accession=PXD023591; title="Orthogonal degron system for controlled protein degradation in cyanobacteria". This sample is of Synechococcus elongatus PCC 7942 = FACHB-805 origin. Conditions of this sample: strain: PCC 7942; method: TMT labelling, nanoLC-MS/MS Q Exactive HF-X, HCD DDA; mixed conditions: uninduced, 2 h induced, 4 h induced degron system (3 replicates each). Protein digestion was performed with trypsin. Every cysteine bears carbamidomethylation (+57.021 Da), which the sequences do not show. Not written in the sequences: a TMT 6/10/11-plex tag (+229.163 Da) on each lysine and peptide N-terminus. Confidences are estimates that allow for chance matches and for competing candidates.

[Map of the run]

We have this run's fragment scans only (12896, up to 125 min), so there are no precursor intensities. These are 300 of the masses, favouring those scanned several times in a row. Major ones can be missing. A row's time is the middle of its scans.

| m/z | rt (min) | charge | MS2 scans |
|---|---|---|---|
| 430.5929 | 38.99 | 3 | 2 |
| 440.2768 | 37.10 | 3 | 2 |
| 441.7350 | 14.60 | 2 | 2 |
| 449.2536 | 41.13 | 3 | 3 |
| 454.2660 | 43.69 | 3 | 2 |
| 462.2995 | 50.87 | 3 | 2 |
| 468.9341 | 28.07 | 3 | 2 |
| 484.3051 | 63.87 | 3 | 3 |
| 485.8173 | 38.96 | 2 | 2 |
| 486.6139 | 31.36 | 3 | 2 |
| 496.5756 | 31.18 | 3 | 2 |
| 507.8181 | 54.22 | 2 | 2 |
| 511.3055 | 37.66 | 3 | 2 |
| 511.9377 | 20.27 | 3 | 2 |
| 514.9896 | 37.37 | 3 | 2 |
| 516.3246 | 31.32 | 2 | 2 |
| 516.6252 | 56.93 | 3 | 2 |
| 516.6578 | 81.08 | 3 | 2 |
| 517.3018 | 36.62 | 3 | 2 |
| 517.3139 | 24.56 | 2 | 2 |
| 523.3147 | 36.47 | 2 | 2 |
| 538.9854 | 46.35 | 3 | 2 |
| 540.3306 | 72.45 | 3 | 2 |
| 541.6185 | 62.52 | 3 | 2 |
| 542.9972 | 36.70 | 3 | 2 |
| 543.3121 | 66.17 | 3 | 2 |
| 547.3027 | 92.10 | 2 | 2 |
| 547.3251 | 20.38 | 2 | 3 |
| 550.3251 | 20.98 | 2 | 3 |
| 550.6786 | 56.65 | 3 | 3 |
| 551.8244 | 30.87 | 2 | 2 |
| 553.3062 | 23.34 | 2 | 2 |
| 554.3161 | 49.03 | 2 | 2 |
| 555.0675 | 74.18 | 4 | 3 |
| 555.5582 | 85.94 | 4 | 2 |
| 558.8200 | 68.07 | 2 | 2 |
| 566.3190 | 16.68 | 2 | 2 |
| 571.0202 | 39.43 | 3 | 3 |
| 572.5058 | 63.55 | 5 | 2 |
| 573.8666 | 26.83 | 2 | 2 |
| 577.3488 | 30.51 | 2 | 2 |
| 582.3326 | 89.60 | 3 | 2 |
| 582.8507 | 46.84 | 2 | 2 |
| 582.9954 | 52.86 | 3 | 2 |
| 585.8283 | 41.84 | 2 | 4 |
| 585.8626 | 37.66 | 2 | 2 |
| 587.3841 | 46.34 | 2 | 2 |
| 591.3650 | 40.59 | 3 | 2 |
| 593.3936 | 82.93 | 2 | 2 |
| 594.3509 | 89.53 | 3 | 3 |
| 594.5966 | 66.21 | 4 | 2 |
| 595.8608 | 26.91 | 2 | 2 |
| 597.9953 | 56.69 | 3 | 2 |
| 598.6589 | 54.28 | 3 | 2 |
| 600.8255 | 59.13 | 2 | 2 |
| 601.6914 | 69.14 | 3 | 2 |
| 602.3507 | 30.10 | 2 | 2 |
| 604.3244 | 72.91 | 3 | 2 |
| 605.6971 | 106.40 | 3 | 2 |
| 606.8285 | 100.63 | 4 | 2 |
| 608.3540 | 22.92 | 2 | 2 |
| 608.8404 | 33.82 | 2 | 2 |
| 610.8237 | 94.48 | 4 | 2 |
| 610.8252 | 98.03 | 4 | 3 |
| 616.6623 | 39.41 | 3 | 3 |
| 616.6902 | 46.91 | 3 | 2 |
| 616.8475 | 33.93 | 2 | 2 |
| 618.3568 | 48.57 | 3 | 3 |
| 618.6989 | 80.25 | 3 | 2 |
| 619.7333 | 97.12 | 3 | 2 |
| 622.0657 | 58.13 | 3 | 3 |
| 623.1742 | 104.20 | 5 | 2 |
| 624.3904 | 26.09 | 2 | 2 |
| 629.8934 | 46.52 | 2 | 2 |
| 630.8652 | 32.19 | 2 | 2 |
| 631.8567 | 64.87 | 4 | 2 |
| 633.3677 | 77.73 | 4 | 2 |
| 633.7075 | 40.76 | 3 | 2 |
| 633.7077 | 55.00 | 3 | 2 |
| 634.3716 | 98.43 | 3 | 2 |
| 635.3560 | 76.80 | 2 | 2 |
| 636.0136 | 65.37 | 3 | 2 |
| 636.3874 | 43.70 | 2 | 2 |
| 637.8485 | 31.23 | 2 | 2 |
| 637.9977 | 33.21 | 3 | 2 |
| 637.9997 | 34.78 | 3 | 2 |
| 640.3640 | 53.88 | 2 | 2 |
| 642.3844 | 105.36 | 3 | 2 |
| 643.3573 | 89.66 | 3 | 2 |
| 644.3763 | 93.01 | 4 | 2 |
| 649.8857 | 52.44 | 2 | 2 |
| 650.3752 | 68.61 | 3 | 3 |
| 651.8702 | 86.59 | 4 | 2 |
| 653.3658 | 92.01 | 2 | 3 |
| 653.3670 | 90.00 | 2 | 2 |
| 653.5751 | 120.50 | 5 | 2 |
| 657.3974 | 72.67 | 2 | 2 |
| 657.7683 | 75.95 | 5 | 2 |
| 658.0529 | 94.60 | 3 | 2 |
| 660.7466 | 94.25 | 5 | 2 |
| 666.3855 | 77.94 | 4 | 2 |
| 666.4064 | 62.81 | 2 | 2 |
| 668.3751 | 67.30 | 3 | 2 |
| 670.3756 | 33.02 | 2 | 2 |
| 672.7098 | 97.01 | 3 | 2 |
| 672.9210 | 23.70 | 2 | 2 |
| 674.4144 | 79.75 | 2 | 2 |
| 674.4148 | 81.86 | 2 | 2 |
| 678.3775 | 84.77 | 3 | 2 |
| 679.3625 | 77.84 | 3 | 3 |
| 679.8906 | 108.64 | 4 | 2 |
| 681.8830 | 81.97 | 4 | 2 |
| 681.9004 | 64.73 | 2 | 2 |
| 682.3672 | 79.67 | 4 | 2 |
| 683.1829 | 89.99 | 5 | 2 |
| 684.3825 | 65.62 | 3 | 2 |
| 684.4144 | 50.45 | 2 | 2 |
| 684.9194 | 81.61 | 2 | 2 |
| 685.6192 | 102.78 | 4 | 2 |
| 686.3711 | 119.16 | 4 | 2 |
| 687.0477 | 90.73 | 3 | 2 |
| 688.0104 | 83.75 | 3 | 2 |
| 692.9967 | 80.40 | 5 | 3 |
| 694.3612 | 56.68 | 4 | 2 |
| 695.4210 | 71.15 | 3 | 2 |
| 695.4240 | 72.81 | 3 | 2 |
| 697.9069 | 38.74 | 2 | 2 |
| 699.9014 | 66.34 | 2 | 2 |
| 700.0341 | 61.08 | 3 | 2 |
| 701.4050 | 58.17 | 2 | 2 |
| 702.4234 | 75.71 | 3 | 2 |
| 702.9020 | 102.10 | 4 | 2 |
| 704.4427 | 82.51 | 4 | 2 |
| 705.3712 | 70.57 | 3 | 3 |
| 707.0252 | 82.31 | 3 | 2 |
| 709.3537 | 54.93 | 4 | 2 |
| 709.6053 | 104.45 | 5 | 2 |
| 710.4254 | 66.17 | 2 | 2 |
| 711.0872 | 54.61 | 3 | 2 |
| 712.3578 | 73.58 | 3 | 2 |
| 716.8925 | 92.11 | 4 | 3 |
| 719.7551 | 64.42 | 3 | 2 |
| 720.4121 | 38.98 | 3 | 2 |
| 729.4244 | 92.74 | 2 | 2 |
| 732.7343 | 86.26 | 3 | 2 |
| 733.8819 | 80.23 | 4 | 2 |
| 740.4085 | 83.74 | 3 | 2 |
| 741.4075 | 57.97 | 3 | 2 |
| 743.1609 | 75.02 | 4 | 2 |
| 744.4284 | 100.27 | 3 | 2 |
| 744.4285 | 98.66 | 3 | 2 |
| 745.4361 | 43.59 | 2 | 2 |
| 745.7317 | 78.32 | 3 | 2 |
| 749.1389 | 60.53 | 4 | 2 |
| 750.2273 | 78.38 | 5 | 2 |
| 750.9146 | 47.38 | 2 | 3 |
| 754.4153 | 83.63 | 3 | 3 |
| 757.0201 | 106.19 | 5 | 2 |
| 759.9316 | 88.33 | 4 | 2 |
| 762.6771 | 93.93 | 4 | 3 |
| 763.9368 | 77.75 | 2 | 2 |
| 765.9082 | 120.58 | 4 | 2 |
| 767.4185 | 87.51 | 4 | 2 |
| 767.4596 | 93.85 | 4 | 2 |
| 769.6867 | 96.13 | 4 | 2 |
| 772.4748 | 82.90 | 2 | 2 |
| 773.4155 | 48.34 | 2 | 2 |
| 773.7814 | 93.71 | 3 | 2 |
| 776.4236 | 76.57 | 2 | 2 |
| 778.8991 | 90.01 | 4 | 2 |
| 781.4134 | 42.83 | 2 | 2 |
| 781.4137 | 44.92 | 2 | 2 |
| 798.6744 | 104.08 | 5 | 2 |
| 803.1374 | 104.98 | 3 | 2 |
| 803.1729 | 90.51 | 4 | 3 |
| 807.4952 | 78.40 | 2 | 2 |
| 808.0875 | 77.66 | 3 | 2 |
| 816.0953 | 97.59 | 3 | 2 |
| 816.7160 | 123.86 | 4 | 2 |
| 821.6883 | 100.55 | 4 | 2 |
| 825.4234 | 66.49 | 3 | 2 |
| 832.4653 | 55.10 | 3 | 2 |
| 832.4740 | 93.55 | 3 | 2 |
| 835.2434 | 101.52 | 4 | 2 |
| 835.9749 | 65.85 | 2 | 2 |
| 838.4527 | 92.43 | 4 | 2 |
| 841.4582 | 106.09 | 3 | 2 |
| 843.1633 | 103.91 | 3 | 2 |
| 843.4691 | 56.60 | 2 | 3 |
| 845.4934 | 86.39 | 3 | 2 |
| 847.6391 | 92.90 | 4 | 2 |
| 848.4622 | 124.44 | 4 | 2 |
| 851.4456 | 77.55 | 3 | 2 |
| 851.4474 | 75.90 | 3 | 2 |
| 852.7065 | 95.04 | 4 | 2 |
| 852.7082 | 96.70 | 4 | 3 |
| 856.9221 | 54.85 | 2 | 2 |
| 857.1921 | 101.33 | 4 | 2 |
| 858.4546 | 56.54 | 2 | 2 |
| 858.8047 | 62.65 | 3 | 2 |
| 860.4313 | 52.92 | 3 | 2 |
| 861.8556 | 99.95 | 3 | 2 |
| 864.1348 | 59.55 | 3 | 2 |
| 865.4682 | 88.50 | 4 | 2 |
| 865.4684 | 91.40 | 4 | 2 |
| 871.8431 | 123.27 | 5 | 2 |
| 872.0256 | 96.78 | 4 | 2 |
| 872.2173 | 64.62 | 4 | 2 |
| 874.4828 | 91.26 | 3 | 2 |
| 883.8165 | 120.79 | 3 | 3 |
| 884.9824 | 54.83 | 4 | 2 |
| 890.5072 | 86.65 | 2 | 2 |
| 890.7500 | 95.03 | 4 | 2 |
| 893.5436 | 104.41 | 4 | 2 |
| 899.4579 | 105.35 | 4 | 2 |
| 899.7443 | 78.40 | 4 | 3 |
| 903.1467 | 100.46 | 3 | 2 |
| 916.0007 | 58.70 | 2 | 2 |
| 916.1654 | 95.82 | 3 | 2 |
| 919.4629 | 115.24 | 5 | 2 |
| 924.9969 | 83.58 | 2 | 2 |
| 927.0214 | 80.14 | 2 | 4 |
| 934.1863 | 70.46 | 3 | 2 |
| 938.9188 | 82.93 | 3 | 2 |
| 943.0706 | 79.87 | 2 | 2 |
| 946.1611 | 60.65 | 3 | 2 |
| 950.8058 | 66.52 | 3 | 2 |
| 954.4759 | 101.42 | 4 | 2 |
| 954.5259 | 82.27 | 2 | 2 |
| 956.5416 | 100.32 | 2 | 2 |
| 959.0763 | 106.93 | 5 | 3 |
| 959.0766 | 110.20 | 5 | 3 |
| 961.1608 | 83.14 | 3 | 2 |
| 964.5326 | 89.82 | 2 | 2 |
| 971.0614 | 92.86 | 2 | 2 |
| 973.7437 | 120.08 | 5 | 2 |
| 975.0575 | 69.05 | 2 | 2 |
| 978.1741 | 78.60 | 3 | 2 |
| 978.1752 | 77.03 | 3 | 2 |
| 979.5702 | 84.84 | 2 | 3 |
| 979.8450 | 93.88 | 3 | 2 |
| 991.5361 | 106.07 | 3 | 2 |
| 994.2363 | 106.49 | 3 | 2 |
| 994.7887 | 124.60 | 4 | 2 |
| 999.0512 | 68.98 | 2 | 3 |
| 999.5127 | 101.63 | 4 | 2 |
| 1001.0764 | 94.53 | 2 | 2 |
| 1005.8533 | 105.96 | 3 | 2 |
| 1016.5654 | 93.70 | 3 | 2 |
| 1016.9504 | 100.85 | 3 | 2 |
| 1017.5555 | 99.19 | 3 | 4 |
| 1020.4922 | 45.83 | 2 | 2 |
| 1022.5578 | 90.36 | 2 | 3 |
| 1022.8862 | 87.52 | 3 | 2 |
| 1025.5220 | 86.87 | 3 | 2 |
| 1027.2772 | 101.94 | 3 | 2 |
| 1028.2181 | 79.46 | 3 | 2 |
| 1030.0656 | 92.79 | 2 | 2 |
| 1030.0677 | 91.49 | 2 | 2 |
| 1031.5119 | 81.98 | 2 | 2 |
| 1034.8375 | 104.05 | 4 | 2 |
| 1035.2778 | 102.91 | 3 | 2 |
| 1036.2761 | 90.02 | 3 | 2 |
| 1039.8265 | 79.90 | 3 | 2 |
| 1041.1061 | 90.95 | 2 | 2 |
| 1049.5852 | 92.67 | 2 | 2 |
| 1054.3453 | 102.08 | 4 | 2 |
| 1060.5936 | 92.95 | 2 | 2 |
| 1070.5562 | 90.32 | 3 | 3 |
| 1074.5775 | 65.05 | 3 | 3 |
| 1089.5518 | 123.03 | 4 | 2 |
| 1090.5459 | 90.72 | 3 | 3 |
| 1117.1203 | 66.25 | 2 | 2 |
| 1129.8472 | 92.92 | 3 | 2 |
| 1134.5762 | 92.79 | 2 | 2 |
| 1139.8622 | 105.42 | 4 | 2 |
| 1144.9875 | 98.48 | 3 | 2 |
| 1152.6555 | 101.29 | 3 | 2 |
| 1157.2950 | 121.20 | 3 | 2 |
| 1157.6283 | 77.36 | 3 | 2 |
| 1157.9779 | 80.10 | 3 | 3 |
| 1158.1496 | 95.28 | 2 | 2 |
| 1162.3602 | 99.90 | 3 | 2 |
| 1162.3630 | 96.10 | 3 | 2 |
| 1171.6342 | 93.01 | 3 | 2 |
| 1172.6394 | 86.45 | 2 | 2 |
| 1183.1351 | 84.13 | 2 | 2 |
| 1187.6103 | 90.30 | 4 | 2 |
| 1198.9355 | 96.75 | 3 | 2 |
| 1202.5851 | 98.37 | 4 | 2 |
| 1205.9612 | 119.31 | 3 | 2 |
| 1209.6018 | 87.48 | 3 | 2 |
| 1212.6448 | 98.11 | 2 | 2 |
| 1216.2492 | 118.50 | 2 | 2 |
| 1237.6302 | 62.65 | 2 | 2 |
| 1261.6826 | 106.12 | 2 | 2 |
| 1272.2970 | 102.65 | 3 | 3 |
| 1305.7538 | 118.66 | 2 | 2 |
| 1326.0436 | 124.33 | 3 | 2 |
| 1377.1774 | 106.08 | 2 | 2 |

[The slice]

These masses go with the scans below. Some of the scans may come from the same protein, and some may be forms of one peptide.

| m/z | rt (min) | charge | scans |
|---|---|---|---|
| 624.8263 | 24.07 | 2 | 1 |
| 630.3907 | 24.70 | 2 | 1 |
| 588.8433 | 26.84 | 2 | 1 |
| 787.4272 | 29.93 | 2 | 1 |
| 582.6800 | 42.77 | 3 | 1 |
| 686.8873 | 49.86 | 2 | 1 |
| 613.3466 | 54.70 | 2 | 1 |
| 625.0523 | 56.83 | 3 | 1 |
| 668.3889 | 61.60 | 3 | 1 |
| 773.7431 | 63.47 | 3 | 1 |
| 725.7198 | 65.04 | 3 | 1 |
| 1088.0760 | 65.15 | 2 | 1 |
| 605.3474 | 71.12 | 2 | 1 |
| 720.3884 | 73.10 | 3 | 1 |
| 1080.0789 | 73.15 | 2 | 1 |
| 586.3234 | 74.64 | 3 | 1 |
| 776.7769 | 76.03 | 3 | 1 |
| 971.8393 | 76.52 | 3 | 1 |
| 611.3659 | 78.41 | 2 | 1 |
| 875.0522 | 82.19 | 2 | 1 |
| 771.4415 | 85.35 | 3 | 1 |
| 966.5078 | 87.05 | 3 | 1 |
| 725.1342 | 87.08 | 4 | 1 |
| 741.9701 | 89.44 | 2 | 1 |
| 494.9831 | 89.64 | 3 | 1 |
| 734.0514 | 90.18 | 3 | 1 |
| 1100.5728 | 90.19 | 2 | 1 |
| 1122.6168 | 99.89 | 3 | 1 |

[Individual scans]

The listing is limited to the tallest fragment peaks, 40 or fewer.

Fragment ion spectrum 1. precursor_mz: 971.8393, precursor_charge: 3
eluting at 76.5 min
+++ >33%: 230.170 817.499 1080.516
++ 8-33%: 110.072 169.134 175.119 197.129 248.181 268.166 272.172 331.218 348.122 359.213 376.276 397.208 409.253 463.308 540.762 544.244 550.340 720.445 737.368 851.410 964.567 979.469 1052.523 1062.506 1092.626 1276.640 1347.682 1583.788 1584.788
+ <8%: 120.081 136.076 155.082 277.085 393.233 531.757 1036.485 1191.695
Putative IDs:
1) YTQDNQTPVAEM[+15.9949]VVQFPGLSSK - confident
From: Single-stranded DNA-binding protein (Synpcc7942_0079, Q31S58)
Ion assignments: 817.499 -> y_6; 1080.516 -> b_7; 230.170 -> whole tag; 550.340 -> y_3; 979.469 -> b_6; 964.567 -> y_7; 1276.640 -> b_9; 463.308 -> y_2; 737.368 -> b_4; 397.208 -> int(PVAE); 348.122 -> int(AEM[+15.9949]); 376.276 -> y_1; 268.166 -> int(PVA); 169.134 -> int(PV-CO); 1062.506 -> b_7-H2O; 720.445 -> y_5; 544.244 -> int(PVAEM[+15.9949]); 851.410 -> b_5; 1092.626 -> y_8; 197.129 -> int(PV); 1052.523 -> a_7; 1347.682 -> b_10; 409.253 -> y_6²⁺; 155.082 -> int(PG); 120.081 -> imm. F; 1191.695 -> y_9; 277.085 -> int(EM[+15.9949]); 393.233 -> b_1; 136.076 -> imm. Y

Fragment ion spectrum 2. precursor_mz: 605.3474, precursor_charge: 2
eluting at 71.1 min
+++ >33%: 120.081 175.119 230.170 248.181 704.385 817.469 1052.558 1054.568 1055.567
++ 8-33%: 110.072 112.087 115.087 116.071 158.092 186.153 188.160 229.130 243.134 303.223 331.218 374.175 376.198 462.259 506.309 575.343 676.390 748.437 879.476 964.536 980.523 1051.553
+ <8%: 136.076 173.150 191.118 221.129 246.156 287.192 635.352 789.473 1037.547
Putative IDs:
1) TMLEIFAR - confident
From: Putative ATP-dependent Clp protease proteolytic subunit-like (clpR, Q9L4P4)
Ion assignments: 704.385 -> b_4; 175.119 -> y_1; 230.170 -> whole tag; 120.081 -> imm. F; 817.469 -> b_5; 575.343 -> b_3; 506.309 -> y_4; 158.092 -> y_1-NH3; 462.259 -> b_2; 229.130 -> y_2-NH3; 331.218 -> b_1; 676.390 -> a_4; 879.476 -> y_7; 964.536 -> b_6; 376.198 -> y_3-NH3; 112.087 -> imm. R-NH3; 374.175 -> int(MLE); 748.437 -> y_6; 243.134 -> int(LE); 303.223 -> a_1; 789.473 -> a_5; 635.352 -> y_5; 246.156 -> y_2

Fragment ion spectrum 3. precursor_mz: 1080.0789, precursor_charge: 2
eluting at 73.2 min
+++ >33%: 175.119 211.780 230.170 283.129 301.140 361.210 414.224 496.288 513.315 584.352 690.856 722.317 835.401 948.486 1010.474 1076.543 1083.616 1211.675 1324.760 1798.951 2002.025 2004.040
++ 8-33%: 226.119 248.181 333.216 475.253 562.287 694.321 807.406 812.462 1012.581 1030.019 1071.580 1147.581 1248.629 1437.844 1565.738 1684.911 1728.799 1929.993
Putative IDs:
1) MNSCILQATVVEAPQLR - confident
From: Single-stranded DNA-binding protein (Synpcc7942_0079, Q31S58)
Ion assignments: 230.170 -> whole tag; 175.119 -> y_1; 584.352 -> y_5; 722.317 -> b_4; 835.401 -> b_5; 1324.760 -> y_12; 948.486 -> b_6; 1211.675 -> y_11; 361.210 -> b_1; 1798.951 -> y_16; 1083.616 -> y_10; 513.315 -> y_4; 496.288 -> y_4-NH3; 1076.543 -> b_7; 694.321 -> a_4; 807.406 -> a_5; 475.253 -> b_2; 333.216 -> a_1; 1147.581 -> b_8; 226.119 -> int(PQ); 1012.581 -> y_9; 1684.911 -> y_15; 1248.629 -> b_9; 812.462 -> y_7; 1437.844 -> y_13; 562.287 -> b_3

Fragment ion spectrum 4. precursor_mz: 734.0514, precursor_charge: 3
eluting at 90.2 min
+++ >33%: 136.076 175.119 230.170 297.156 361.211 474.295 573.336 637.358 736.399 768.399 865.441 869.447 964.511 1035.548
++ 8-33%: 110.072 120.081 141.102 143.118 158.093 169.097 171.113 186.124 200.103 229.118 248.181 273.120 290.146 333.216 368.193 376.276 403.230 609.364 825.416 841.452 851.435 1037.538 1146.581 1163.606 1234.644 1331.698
Putative IDs:
1) MLYMTPAQAVEYGLIDR - confident
From: Putative ATP-dependent Clp protease proteolytic subunit-like (clpR, Q9L4P4)
Ion assignments: 637.358 -> b_3; 869.447 -> b_5; 175.119 -> y_1; 768.399 -> b_4; 474.295 -> b_2; 297.156 -> int(PAQ); 865.441 -> y_7; 736.399 -> y_6; 230.170 -> whole tag; 964.511 -> y_8; 136.076 -> imm. Y; 361.211 -> b_1; 1035.548 -> y_9; 573.336 -> y_5; 851.435 -> b_5-H2O; 169.097 -> int(PA); 141.102 -> int(PA-CO); 609.364 -> a_3; 841.452 -> a_5; 1037.538 -> b_7; 368.193 -> int(PAQA); 1163.606 -> y_10; 229.118 -> int(VE); 143.118 -> int(AV-CO); 171.113 -> int(AV); 1331.698 -> y_12; 1146.581 -> y_10-NH3; 273.120 -> y_2-NH3; 403.230 -> y_3; 290.146 -> y_2; 158.093 -> y_1-NH3; 333.216 -> a_1; 1234.644 -> y_11; 200.103 -> int(AQ)

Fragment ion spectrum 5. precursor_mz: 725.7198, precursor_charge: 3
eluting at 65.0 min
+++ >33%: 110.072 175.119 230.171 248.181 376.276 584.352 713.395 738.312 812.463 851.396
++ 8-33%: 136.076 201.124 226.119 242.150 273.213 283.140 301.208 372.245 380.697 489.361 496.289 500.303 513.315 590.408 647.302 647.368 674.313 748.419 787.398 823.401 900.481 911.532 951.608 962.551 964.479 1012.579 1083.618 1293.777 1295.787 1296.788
Compared with scan 3, this peptide measures about 15.99 Da heavier. The peaks in common include that scan's y_1, y_4, y_5, y_7, y_9 and y_10. Shifted by that mass: that scan's b_4 to 738.312, b_5 to 851.396, b_6 to 964.479.
Putative IDs:
1) M[+15.9949]NSCILQATVVEAPQLR - confident
From: Single-stranded DNA-binding protein (Synpcc7942_0079, Q31S58)
Ion assignments: 230.171 -> whole tag; 851.396 -> b_5; 812.463 -> y_7; 738.312 -> b_4; 584.352 -> y_5; 175.119 -> y_1; 713.395 -> y_6; 513.315 -> y_4; 964.479 -> b_6; 1012.579 -> y_9; 911.532 -> y_8; 226.119 -> int(PQ); 900.481 -> b_6-CH4SO; 496.289 -> y_4-NH3; 242.150 -> int(LQ); 787.398 -> b_5-CH4SO; 1083.618 -> y_10; 674.313 -> b_4-CH4SO; 823.401 -> a_5; 201.124 -> int(TV)
Apparently also in the isolation window: AAQFTITLK, 2+, precursor 725.95. Ions: 372.245 -> b_2; 376.276 -> y_1; 489.361 -> y_2; 500.303 -> b_3; 590.408 -> y_3; 647.368 -> b_4; 748.419 -> b_5; 951.608 -> y_6; 962.551 -> b_7

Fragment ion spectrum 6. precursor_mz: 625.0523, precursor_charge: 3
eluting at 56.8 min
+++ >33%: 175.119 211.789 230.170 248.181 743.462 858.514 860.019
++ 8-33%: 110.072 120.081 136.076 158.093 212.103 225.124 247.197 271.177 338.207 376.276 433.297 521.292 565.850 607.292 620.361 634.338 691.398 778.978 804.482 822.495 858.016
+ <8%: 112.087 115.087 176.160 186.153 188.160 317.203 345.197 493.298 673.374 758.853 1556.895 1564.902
Putative IDs:
1) SGFVALIGRPNVGK - confident
From: GTPase Era (era, Q31RX7)
Ion assignments: 230.170 -> whole tag; 743.462 -> y_5; 804.482 -> b_6; 691.398 -> b_5; 433.297 -> y_2; 120.081 -> imm. F; 620.361 -> b_4; 376.276 -> y_1; 565.850 -> b_9²⁺; 521.292 -> b_3; 778.978 -> y_13²⁺; 112.087 -> imm. R-NH3; 317.203 -> b_1; 493.298 -> a_3

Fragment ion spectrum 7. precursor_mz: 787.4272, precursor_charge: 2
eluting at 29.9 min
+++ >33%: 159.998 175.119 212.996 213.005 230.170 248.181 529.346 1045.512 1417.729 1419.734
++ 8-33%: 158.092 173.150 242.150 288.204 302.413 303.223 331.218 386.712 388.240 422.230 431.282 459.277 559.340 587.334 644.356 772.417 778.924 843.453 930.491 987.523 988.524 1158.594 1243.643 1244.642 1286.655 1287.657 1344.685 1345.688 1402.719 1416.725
Putative IDs:
1) TGAQGQASDIQIR - confident
From: Putative ATP-dependent Clp protease proteolytic subunit-like (clpR, Q9L4P4)
Ion assignments: 529.346 -> y_4; 1045.512 -> b_9; 230.170 -> whole tag; 175.119 -> y_1; 587.334 -> b_4; 459.277 -> b_3; 331.218 -> b_1; 158.092 -> y_1-NH3; 431.282 -> a_3; 778.924 -> precursor-NH3²⁺; 303.223 -> a_1; 388.240 -> b_2; 988.524 -> y_9+i; 772.417 -> b_6; 288.204 -> y_2; 987.523 -> y_9; 1243.643 -> y_12; 1287.657 -> b_11+i; 242.150 -> int(IQ); 1158.594 -> b_10; 559.340 -> a_4; 644.356 -> b_5; 843.453 -> b_7; 1286.655 -> b_11; 930.491 -> b_8

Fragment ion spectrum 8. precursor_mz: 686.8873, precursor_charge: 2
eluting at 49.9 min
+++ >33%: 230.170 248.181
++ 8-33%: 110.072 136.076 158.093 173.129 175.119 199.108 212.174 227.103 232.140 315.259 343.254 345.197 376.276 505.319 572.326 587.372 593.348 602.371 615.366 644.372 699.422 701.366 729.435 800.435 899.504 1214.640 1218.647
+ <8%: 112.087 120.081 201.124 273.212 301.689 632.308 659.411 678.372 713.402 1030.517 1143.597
Putative IDs:
1) LNDEVVLEGR - confident
From: Single-stranded DNA-binding protein (Synpcc7942_0079, Q31S58)
Ion assignments: 230.170 -> whole tag; 175.119 -> y_1; 232.140 -> y_2; 800.435 -> b_5; 343.254 -> b_1; 701.366 -> b_4; 899.504 -> b_6; 572.326 -> b_3; 315.259 -> a_1; 158.093 -> y_1-NH3; 1030.517 -> y_9; 678.372 -> precursor-NH3²⁺; 112.087 -> imm. R-NH3

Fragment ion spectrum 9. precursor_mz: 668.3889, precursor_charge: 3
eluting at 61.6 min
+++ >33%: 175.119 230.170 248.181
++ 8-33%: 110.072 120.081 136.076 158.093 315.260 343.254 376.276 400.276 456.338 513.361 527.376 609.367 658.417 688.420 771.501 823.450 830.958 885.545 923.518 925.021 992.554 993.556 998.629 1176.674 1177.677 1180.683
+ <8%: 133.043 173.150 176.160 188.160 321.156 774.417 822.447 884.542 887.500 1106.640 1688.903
Putative IDs:
1) ILAMICVERPSQK - confident
From: GTPase Era (era, Q31RX7)
Ion assignments: 230.170 -> whole tag; 315.260 -> a_1; 343.254 -> b_1; 688.420 -> y_4; 830.958 -> y_12²⁺; 658.417 -> b_4; 376.276 -> y_1; 527.376 -> b_3; 771.501 -> b_5; 456.338 -> b_2; 774.417 -> y_11²⁺; 822.447 -> y_12-NH3²⁺; 133.043 -> imm. C(cam)

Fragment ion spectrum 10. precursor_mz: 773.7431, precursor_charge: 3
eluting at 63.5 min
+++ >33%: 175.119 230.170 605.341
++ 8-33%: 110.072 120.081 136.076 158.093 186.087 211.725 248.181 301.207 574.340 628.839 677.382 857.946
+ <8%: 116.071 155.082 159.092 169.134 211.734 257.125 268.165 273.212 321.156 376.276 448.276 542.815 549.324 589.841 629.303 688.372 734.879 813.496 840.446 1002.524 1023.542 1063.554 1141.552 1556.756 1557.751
Putative IDs:
1) AFTGAYWDTKDPGLYR - confident
From: Peptide methionine sulfoxide reductase MsrB (msrB, Q31L49)
Ion assignments: 605.341 -> y_5; 230.170 -> whole tag; 175.119 -> y_1; 857.946 -> b_11²⁺; 158.093 -> y_1-NH3; 136.076 -> imm. Y; 301.207 -> b_1; 677.382 -> b_5; 574.340 -> int(DTK); 120.081 -> imm. F; 273.212 -> a_1; 155.082 -> int(PG); 448.276 -> b_2; 1141.552 -> b_8; 840.446 -> b_6; 159.092 -> imm. W; 268.165 -> int(PGL); 549.324 -> b_3; 321.156 -> y_2-NH3; 589.841 -> y_8²⁺

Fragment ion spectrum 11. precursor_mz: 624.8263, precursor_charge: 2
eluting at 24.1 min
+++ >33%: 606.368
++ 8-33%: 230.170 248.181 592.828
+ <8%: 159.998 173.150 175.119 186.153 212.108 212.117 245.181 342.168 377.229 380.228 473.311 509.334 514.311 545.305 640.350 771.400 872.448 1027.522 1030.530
Putative IDs:
1) M[+15.9949]TPELQER - fairly confident
From: Glutaredoxin (Synpcc7942_1145, Q31P44)
Ion assignments: 230.170 -> whole tag; 592.828 -> precursor-CH4SO²⁺; 771.400 -> y_6; 175.119 -> y_1; 640.350 -> b_4-CH4SO; 545.305 -> y_4; 872.448 -> y_7

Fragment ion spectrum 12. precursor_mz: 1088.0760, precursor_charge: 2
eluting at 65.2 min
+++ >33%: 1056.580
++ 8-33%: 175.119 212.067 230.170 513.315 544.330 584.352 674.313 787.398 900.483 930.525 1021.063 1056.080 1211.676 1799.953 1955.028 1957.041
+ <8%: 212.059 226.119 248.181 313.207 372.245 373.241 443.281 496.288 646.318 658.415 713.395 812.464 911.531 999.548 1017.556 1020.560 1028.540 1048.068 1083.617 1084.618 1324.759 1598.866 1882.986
The same neutral mass as scan 5, in a different charge state and at about the same time. Recurring here: that scan's y_1, y_4, y_5, y_6, y_7, y_8 and y_10.
Putative IDs:
1) M[+15.9949]NSCILQATVVEAPQLR - confident
From: Single-stranded DNA-binding protein (Synpcc7942_0079, Q31S58)
Ion assignments: 230.170 -> whole tag; 1056.080 -> precursor-CH4SO²⁺; 584.352 -> y_5; 175.119 -> y_1; 674.313 -> b_4-CH4SO; 513.315 -> y_4; 787.398 -> b_5-CH4SO; 1211.676 -> y_11; 900.483 -> b_6-CH4SO; 812.464 -> y_7; 1084.618 -> y_10+i; 1324.759 -> y_12; 1083.617 -> y_10; 496.288 -> y_4-NH3; 1028.540 -> b_7-CH4SO; 911.531 -> y_8; 713.395 -> y_6

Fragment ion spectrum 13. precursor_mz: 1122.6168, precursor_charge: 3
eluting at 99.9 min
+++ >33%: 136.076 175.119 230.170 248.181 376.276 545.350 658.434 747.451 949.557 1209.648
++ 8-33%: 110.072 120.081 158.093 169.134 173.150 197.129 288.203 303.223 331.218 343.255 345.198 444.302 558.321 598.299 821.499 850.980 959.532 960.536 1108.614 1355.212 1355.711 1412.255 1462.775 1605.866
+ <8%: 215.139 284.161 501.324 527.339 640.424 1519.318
Putative IDs:
1) TLTLYQPVSFSAEALALTDRPDFAAAVLR - fairly confident
From: Probable mannosyltransferase (Synpcc7942_1887, Q31M02)
Ion assignments: 230.170 -> whole tag; 175.119 -> y_1; 545.350 -> b_3; 136.076 -> imm. Y; 658.434 -> b_4; 747.451 -> y_7; 949.557 -> b_6; 331.218 -> b_1; 120.081 -> imm. F; 821.499 -> b_5; 444.302 -> b_2; 558.321 -> y_10²⁺; 288.203 -> y_2; 169.134 -> int(PV-CO); 197.129 -> int(PV); 960.536 -> y_9+i; 303.223 -> a_1; 959.532 -> y_9; 158.093 -> y_1-NH3; 215.139 -> int(LT); 527.339 -> b_3-H2O; 640.424 -> b_4-H2O; 284.161 -> int(PVS)

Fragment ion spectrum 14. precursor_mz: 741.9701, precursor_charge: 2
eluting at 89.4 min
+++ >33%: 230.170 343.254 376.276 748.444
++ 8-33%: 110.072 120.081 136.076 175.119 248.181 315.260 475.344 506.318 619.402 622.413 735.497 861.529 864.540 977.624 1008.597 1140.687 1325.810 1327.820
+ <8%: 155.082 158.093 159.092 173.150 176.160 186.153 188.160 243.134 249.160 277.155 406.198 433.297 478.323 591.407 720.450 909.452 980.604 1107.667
Putative IDs:
1) IYLELFVK - confident
From: GTPase Era (era, Q31RX7)
Ion assignments: 230.170 -> whole tag; 343.254 -> b_1; 748.444 -> b_4; 376.276 -> y_1; 315.260 -> a_1; 506.318 -> b_2; 861.529 -> b_5; 120.081 -> imm. F; 622.413 -> y_3; 475.344 -> y_2; 136.076 -> imm. Y; 1008.597 -> b_6; 1140.687 -> y_7; 735.497 -> y_4; 619.402 -> b_3; 864.540 -> y_5; 977.624 -> y_6; 720.450 -> a_4; 406.198 -> int(YLE); 277.155 -> int(YL); 243.134 -> int(LE); 478.323 -> a_2; 1107.667 -> b_7; 591.407 -> a_3; 980.604 -> a_6; 249.160 -> int(YL-CO)

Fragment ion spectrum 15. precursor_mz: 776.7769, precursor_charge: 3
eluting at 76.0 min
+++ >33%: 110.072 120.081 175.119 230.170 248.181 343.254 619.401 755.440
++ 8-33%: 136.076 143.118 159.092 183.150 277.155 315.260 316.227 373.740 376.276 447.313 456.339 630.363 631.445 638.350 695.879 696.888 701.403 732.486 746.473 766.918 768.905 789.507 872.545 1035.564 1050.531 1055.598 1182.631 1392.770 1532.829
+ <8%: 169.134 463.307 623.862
Putative IDs:
1) IIYLGM[+15.9949]PLFSSDDVKR - confident
From: Putative ATP-dependent Clp protease proteolytic subunit-like (clpR, Q9L4P4)
Ion assignments: 230.170 -> whole tag; 755.440 -> precursor-CH4SO³⁺; 343.254 -> b_1; 175.119 -> y_1; 120.081 -> imm. F; 619.401 -> b_3; 789.507 -> b_5; 315.260 -> a_1; 136.076 -> imm. Y; 456.339 -> b_2; 1392.770 -> y_10; 373.740 -> y_4²⁺; 872.545 -> b_6-CH4SO; 316.227 -> y_3²⁺; 696.888 -> y_10²⁺; 1182.631 -> y_8; 732.486 -> b_4; 1035.564 -> y_7; 746.473 -> y_4; 631.445 -> y_3; 1532.829 -> y_12-CH4SO; 277.155 -> int(IY)

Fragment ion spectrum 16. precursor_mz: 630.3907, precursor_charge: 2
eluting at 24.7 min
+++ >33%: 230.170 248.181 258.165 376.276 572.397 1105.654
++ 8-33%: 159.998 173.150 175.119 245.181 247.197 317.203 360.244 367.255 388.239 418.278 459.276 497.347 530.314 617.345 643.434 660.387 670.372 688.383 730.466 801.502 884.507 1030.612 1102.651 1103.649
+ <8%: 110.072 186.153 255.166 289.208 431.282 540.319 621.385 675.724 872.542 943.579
Putative IDs:
1) SAAASAPVK - confident
From: Single-stranded DNA-binding protein (Synpcc7942_0079, Q31S58)
Ion assignments: 230.170 -> whole tag; 572.397 -> y_3; 376.276 -> y_1; 688.383 -> b_6; 459.276 -> b_3; 617.345 -> b_5; 530.314 -> b_4; 317.203 -> b_1; 730.466 -> y_5; 388.239 -> b_2; 643.434 -> y_4; 801.502 -> y_6; 670.372 -> b_6-H2O; 360.244 -> a_2; 660.387 -> a_6; 884.507 -> b_8; 621.385 -> precursor-H2O²⁺; 289.208 -> a_1; 872.542 -> y_7; 943.579 -> y_8; 431.282 -> a_3

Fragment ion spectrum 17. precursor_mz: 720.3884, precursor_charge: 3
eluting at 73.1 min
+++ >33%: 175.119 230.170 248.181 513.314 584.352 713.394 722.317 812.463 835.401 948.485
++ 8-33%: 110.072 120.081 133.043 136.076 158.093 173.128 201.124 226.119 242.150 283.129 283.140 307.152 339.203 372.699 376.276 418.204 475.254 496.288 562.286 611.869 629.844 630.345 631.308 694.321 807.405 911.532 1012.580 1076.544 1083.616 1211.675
Same neutral mass as scan 3, at another charge and at about the same time. The peaks in common include scan 3's b_7, y_1, y_4, y_5, y_7, y_9, y_10 and y_11.
Putative IDs:
1) MNSCILQATVVEAPQLR - confident
From: Single-stranded DNA-binding protein (Synpcc7942_0079, Q31S58)
Ion assignments: 722.317 -> b_4; 835.401 -> b_5; 812.463 -> y_7; 584.352 -> y_5; 948.485 -> b_6; 230.170 -> whole tag; 175.119 -> y_1; 713.394 -> y_6; 513.314 -> y_4; 1012.580 -> y_9; 807.405 -> a_5; 496.288 -> y_4-NH3; 911.532 -> y_8; 1083.616 -> y_10; 226.119 -> int(PQ); 242.150 -> int(LQ); 694.321 -> a_4; 562.286 -> b_3; 201.124 -> int(TV); 475.254 -> b_2; 173.128 -> int(TV-CO); 1076.544 -> b_7; 1211.675 -> y_11; 133.043 -> imm. C(cam); 158.093 -> y_1-NH3; 339.203 -> int(PQL)

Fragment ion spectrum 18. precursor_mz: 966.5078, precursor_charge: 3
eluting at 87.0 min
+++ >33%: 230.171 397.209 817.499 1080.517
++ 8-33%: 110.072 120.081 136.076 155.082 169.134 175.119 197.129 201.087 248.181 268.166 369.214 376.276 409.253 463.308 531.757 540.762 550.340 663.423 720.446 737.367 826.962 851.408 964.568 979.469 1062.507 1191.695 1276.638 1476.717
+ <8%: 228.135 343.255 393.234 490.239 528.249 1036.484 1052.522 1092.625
Relative to scan 1, this peptide measures about 15.99 Da lighter. Shared peaks include that scan's y_2, y_3, y_5, y_6, y_6²⁺, y_7, y_8 and y_9.
Putative IDs:
1) YTQDNQTPVAEMVVQFPGLSSK - confident
From: Single-stranded DNA-binding protein (Synpcc7942_0079, Q31S58)
Ion assignments: 817.499 -> y_6; 1080.517 -> b_7; 230.171 -> whole tag; 397.209 -> int(PVAE); 979.469 -> b_6; 550.340 -> y_3; 268.166 -> int(PVA); 964.568 -> y_7; 169.134 -> int(PV-CO); 197.129 -> int(PV); 376.276 -> y_1; 463.308 -> y_2; 737.367 -> b_4; 720.446 -> y_5; 1062.507 -> b_7-H2O; 136.076 -> imm. Y; 851.408 -> b_5; 1276.638 -> b_9; 369.214 -> int(TPVA); 155.082 -> int(PG); 1476.717 -> b_11; 201.087 -> int(AE); 409.253 -> y_6²⁺; 120.081 -> imm. F; 1191.695 -> y_9; 663.423 -> y_4; 1092.625 -> y_8; 228.135 -> int(VQ); 528.249 -> int(PVAEM); 1052.522 -> a_7; 393.234 -> b_1

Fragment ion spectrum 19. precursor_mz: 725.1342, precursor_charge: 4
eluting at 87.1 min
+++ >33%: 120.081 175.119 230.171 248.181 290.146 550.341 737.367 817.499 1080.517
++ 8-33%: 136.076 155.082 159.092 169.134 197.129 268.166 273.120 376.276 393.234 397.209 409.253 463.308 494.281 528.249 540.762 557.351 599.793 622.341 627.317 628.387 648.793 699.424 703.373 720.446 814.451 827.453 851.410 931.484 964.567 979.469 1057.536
The same neutral mass as scan 18, at another charge and at about the same time. Recurring here: that scan's b_7, y_1, y_2, y_3, y_5, y_6, y_6²⁺ and y_7.
Putative IDs:
1) YTQDNQTPVAEMVVQFPGLSSK - confident
From: Single-stranded DNA-binding protein (Synpcc7942_0079, Q31S58)
Ion assignments: 817.499 -> y_6; 230.171 -> whole tag; 550.341 -> y_3; 120.081 -> imm. F; 1080.517 -> b_7; 737.367 -> b_4; 397.209 -> int(PVAE); 376.276 -> y_1; 268.166 -> int(PVA); 720.446 -> y_5; 393.234 -> b_1; 169.134 -> int(PV-CO); 463.308 -> y_2; 155.082 -> int(PG); 136.076 -> imm. Y; 197.129 -> int(PV); 979.469 -> b_6; 622.341 -> b_3; 851.410 -> b_5; 494.281 -> b_2; 409.253 -> y_6²⁺; 627.317 -> int(PVAEMV); 528.249 -> int(PVAEM); 964.567 -> y_7

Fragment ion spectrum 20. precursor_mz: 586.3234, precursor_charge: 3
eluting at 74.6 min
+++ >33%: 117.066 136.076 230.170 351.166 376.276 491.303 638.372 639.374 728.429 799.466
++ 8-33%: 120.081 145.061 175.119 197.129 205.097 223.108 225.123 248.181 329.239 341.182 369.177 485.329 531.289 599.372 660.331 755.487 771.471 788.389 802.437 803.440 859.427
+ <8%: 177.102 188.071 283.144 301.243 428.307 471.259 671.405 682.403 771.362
Putative IDs:
1) VVGWGAVAQELQDR - confident
From: Single-stranded DNA-binding protein (Synpcc7942_0079, Q31S58)
Ion assignments: 230.170 -> whole tag; 728.429 -> b_5; 799.466 -> b_6; 859.427 -> y_7; 175.119 -> y_1; 531.289 -> y_4; 485.329 -> b_3; 329.239 -> b_1; 660.331 -> y_5; 788.389 -> y_6; 771.471 -> a_6; 428.307 -> b_2; 771.362 -> y_6-NH3; 671.405 -> b_4; 301.243 -> a_1

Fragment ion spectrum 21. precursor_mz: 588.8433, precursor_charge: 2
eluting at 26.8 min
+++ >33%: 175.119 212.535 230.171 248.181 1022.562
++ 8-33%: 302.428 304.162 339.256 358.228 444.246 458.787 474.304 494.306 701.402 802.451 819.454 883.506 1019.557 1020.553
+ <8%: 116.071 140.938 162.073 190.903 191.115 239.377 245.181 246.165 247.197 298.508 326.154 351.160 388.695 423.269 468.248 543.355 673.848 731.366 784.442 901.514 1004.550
Putative IDs:
1) QTELTVTR - confident
From: Single-stranded DNA-binding protein (Synpcc7942_0079, Q31S58)
Ion assignments: 230.171 -> whole tag; 175.119 -> y_1; 802.451 -> b_5; 701.402 -> b_4; 819.454 -> y_7; 358.228 -> b_1; 883.506 -> b_6-H2O; 784.442 -> b_5-H2O; 901.514 -> b_6

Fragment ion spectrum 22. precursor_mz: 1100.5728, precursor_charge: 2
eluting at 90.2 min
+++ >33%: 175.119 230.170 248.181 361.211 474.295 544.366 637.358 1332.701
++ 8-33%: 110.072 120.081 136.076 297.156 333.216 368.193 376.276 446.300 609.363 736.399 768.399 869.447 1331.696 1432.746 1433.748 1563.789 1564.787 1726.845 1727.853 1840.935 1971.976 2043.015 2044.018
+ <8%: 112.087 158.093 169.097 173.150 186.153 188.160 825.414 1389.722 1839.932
Same neutral mass as scan 4, in a different charge state and at about the same time. Shared peaks include that scan's b_1, b_2, b_3, b_4, b_5, y_1, y_6 and y_12.
Putative IDs:
1) MLYMTPAQAVEYGLIDR - fairly confident
From: Putative ATP-dependent Clp protease proteolytic subunit-like (clpR, Q9L4P4)
Ion assignments: 230.170 -> whole tag; 361.211 -> b_1; 175.119 -> y_1; 474.295 -> b_2; 637.358 -> b_3; 1332.701 -> y_12+i; 1331.696 -> y_12; 768.399 -> b_4; 333.216 -> a_1; 869.447 -> b_5; 736.399 -> y_6; 1564.787 -> y_14+i; 297.156 -> int(PAQ); 136.076 -> imm. Y; 446.300 -> a_2; 1563.789 -> y_14; 1433.748 -> y_13+i; 609.363 -> a_3; 368.193 -> int(PAQA); 1432.746 -> y_13; 1726.845 -> y_15; 1839.932 -> y_16; 169.097 -> int(PA); 112.087 -> imm. R-NH3; 158.093 -> y_1-NH3

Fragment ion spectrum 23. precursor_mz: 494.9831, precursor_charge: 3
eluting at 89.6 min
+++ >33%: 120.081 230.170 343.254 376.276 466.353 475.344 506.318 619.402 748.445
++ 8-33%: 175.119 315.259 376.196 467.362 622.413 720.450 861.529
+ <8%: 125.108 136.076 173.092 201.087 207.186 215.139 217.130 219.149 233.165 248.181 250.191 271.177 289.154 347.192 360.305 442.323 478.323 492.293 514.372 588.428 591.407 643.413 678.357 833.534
Same neutral mass as scan 14, at another charge and at about the same time. Recurring here: that scan's b_1, b_2, b_3, b_4, b_5, y_1, y_2 and y_3.
Putative IDs:
1) IYLELFVK - confident
From: GTPase Era (era, Q31RX7)
Ion assignments: 120.081 -> imm. F; 376.276 -> y_1; 748.445 -> b_4; 475.344 -> y_2; 506.318 -> b_2; 230.170 -> whole tag; 343.254 -> b_1; 619.402 -> b_3; 622.413 -> y_3; 315.259 -> a_1; 861.529 -> b_5; 720.450 -> a_4; 591.407 -> a_3; 136.076 -> imm. Y; 478.323 -> a_2; 833.534 -> a_5

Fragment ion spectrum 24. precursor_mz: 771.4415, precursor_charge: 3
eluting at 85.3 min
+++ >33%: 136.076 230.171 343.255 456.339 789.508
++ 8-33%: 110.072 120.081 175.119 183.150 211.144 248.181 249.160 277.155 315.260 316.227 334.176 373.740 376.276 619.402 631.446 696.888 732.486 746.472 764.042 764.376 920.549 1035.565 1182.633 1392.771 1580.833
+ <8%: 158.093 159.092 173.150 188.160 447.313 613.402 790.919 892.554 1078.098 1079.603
Against scan 15, the neutral mass is about 16.01 Da lighter. Recurring here: scan 15's y_3, y_3²⁺, y_4, y_4²⁺, y_7, y_8, y_10 and y_10²⁺.
Putative IDs:
1) IIYLGMPLFSSDDVKR - confident
From: Putative ATP-dependent Clp protease proteolytic subunit-like (clpR, Q9L4P4)
Ion assignments: 230.171 -> whole tag; 789.508 -> b_5; 343.255 -> b_1; 456.339 -> b_2; 136.076 -> imm. Y; 619.402 -> b_3; 1392.771 -> y_10; 175.119 -> y_1; 120.081 -> imm. F; 315.260 -> a_1; 920.549 -> b_6; 696.888 -> y_10²⁺; 373.740 -> y_4²⁺; 316.227 -> y_3²⁺; 183.150 -> int(PL-CO); 732.486 -> b_4; 1035.565 -> y_7; 631.446 -> y_3; 1182.633 -> y_8; 249.160 -> int(IY-CO); 277.155 -> int(IY); 211.144 -> int(PL); 746.472 -> y_4; 334.176 -> int(YLG); 1580.833 -> y_12; 158.093 -> y_1-NH3; 892.554 -> a_6; 790.919 -> y_12²⁺

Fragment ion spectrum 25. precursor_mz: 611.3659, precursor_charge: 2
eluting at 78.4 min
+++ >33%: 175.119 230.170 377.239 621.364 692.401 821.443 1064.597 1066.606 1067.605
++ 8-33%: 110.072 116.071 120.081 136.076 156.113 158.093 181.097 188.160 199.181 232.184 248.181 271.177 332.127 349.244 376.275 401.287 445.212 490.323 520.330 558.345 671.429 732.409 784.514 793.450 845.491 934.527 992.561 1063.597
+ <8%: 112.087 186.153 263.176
Putative IDs:
1) FIMAELIR - confident
From: GTPase Era (era, Q31RX7)
Ion assignments: 230.170 -> whole tag; 821.443 -> b_5; 175.119 -> y_1; 692.401 -> b_4; 621.364 -> b_3; 377.239 -> b_1; 490.323 -> b_2; 934.527 -> b_6; 401.287 -> y_3; 120.081 -> imm. F; 845.491 -> y_7; 349.244 -> a_1; 158.093 -> y_1-NH3; 732.409 -> y_6; 271.177 -> y_2-NH3; 793.450 -> a_5; 332.127 -> int(MAE); 445.212 -> int(IMAE); 112.087 -> imm. R-NH3

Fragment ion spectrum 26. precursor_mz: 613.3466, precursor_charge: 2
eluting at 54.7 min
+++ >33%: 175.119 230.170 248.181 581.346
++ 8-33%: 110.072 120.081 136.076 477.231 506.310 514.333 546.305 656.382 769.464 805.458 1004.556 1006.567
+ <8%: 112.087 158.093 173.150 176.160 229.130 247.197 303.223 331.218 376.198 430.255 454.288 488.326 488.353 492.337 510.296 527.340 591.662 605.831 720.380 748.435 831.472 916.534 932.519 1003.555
Relative to scan 2, this peptide measures about 16.00 Da heavier. Recurring here: that scan's b_1, y_1, y_4 and y_6. Moved by the same mass: that scan's b_4 to 720.380.
Putative IDs:
1) TM[+15.9949]LEIFAR - confident
From: Putative ATP-dependent Clp protease proteolytic subunit-like (clpR, Q9L4P4)
Ion assignments: 581.346 -> precursor-CH4SO²⁺; 230.170 -> whole tag; 175.119 -> y_1; 120.081 -> imm. F; 656.382 -> b_4-CH4SO; 769.464 -> b_5-CH4SO; 506.310 -> y_4; 303.223 -> a_1; 158.093 -> y_1-NH3; 831.472 -> y_7-CH4SO; 112.087 -> imm. R-NH3; 331.218 -> b_1; 376.198 -> y_3-NH3; 229.130 -> y_2-NH3; 720.380 -> b_4; 916.534 -> b_6-CH4SO; 748.435 -> y_6; 527.340 -> b_3-CH4SO

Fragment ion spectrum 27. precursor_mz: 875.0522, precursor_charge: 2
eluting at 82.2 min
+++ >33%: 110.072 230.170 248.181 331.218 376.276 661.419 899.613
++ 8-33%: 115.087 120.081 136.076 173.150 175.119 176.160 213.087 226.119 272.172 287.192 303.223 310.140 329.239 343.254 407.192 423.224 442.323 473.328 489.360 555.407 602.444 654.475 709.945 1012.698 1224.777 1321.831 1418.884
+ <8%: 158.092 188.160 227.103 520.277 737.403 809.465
Putative IDs:
1) TPPPDLPSLLLK - confident
From: Putative ATP-dependent Clp protease proteolytic subunit-like (clpR, Q9L4P4)
Ion assignments: 230.170 -> whole tag; 376.276 -> y_1; 331.218 -> b_1; 661.419 -> y_10²⁺; 899.613 -> y_6; 1418.884 -> y_11; 1224.777 -> y_9; 303.223 -> a_1; 709.945 -> y_11²⁺; 489.360 -> y_2; 1321.831 -> y_10; 1012.698 -> y_7; 407.192 -> int(PPPD); 310.140 -> int(PPD); 602.444 -> y_3; 423.224 -> int(PPDL); 520.277 -> int(PPPDL); 737.403 -> b_5

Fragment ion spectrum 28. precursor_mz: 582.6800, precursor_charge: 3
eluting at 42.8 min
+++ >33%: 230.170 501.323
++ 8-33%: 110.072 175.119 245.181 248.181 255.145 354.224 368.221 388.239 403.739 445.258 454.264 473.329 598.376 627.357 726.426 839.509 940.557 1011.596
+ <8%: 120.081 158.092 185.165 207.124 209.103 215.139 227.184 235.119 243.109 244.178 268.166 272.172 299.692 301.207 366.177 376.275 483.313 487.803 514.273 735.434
Putative IDs:
1) ASLPHATIVLNQPR - confident
From: Putative ATP-dependent Clp protease proteolytic subunit-like (clpR, Q9L4P4)
Ion assignments: 501.323 -> b_3; 230.170 -> whole tag; 110.072 -> imm. H; 368.221 -> b_5²⁺; 940.557 -> y_8; 388.239 -> b_2; 726.426 -> y_6; 1011.596 -> y_9; 445.258 -> b_7-H2O²⁺; 473.329 -> a_3; 627.357 -> y_5; 598.376 -> b_4; 454.264 -> b_7²⁺; 403.739 -> b_6²⁺; 255.145 -> y_2-NH3; 175.119 -> y_1; 839.509 -> y_7; 514.273 -> y_4; 272.172 -> y_2; 483.313 -> b_3-H2O; 235.119 -> int(PH); 207.124 -> int(PH-CO); 215.139 -> int(TI); 301.207 -> b_1; 158.092 -> y_1-NH3; 735.434 -> b_5; 209.103 -> int(HA); 243.109 -> int(NQ)

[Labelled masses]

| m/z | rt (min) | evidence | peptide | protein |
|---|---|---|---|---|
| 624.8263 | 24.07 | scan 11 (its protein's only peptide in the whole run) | M[+15.9949]TPELQER | Glutaredoxin (Q31P44) (rests on one peptide) |
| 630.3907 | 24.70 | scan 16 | SAAASAPVK | Single-stranded DNA-binding protein (Q31S58) |
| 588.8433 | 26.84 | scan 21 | QTELTVTR | Single-stranded DNA-binding protein (Q31S58) |
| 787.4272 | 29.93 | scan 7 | TGAQGQASDIQIR | clpR |
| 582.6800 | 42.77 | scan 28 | ASLPHATIVLNQPR | clpR |
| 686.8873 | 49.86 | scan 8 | LNDEVVLEGR | Single-stranded DNA-binding protein (Q31S58) |
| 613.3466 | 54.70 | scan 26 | TM[+15.9949]LEIFAR | clpR |
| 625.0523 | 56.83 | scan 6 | SGFVALIGRPNVGK | era |
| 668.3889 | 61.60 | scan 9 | ILAMICVERPSQK | era |
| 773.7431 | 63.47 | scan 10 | AFTGAYWDTKDPGLYR | msrB |
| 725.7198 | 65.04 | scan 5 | M[+15.9949]NSCILQATVVEAPQLR | Single-stranded DNA-binding protein (Q31S58) |
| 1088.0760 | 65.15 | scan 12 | M[+15.9949]NSCILQATVVEAPQLR | Single-stranded DNA-binding protein (Q31S58) |
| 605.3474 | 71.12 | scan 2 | TMLEIFAR | clpR |
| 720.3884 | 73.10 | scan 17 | MNSCILQATVVEAPQLR | Single-stranded DNA-binding protein (Q31S58) |
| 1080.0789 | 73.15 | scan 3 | MNSCILQATVVEAPQLR | Single-stranded DNA-binding protein (Q31S58) |
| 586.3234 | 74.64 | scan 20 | VVGWGAVAQELQDR | Single-stranded DNA-binding protein (Q31S58) |
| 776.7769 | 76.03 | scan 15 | IIYLGM[+15.9949]PLFSSDDVKR | clpR |
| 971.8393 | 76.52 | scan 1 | YTQDNQTPVAEM[+15.9949]VVQFPGLSSK | Single-stranded DNA-binding protein (Q31S58) |
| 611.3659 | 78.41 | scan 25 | FIMAELIR | era |
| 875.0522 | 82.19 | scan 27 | TPPPDLPSLLLK | clpR |
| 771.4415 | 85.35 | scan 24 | IIYLGMPLFSSDDVKR | clpR |
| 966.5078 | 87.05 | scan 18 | YTQDNQTPVAEMVVQFPGLSSK | Single-stranded DNA-binding protein (Q31S58) |
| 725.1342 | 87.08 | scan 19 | YTQDNQTPVAEMVVQFPGLSSK | Single-stranded DNA-binding protein (Q31S58) |
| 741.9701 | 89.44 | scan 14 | IYLELFVK | era |
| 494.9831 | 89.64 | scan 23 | IYLELFVK | era |
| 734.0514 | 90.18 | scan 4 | MLYMTPAQAVEYGLIDR | clpR |
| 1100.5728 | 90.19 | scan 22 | MLYMTPAQAVEYGLIDR | clpR |
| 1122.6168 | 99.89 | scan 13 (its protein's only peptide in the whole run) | TLTLYQPVSFSAEALALTDRPDFAAAVLR | Probable mannosyltransferase (Q31M02) (rests on one peptide) |

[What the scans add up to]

- Scans 1, 3, 5, 8, 12, 16, 17, 18, 19, 20 and 21: 6 peptides of Single-stranded DNA-binding protein (Synpcc7942_0079, Q31S58). These scans cover residues 1-39, 47-60, 63-72, 88-95 and 120-128 of its 148 residues.
- Scans 2, 4, 7, 15, 22, 24, 26, 27 and 28: 6 peptides of Putative ATP-dependent Clp protease proteolytic subunit-like (clpR, Q9L4P4). These scans cover residues 20-31, 34-49, 137-163, 173-180 and 196-212 of its 228 residues.
- Scans 6, 9, 14, 23 and 25: 4 peptides of GTPase Era (era, Q31RX7). These scans cover residues 17-30, 202-209, 240-252 and 282-289 of its 311 residues.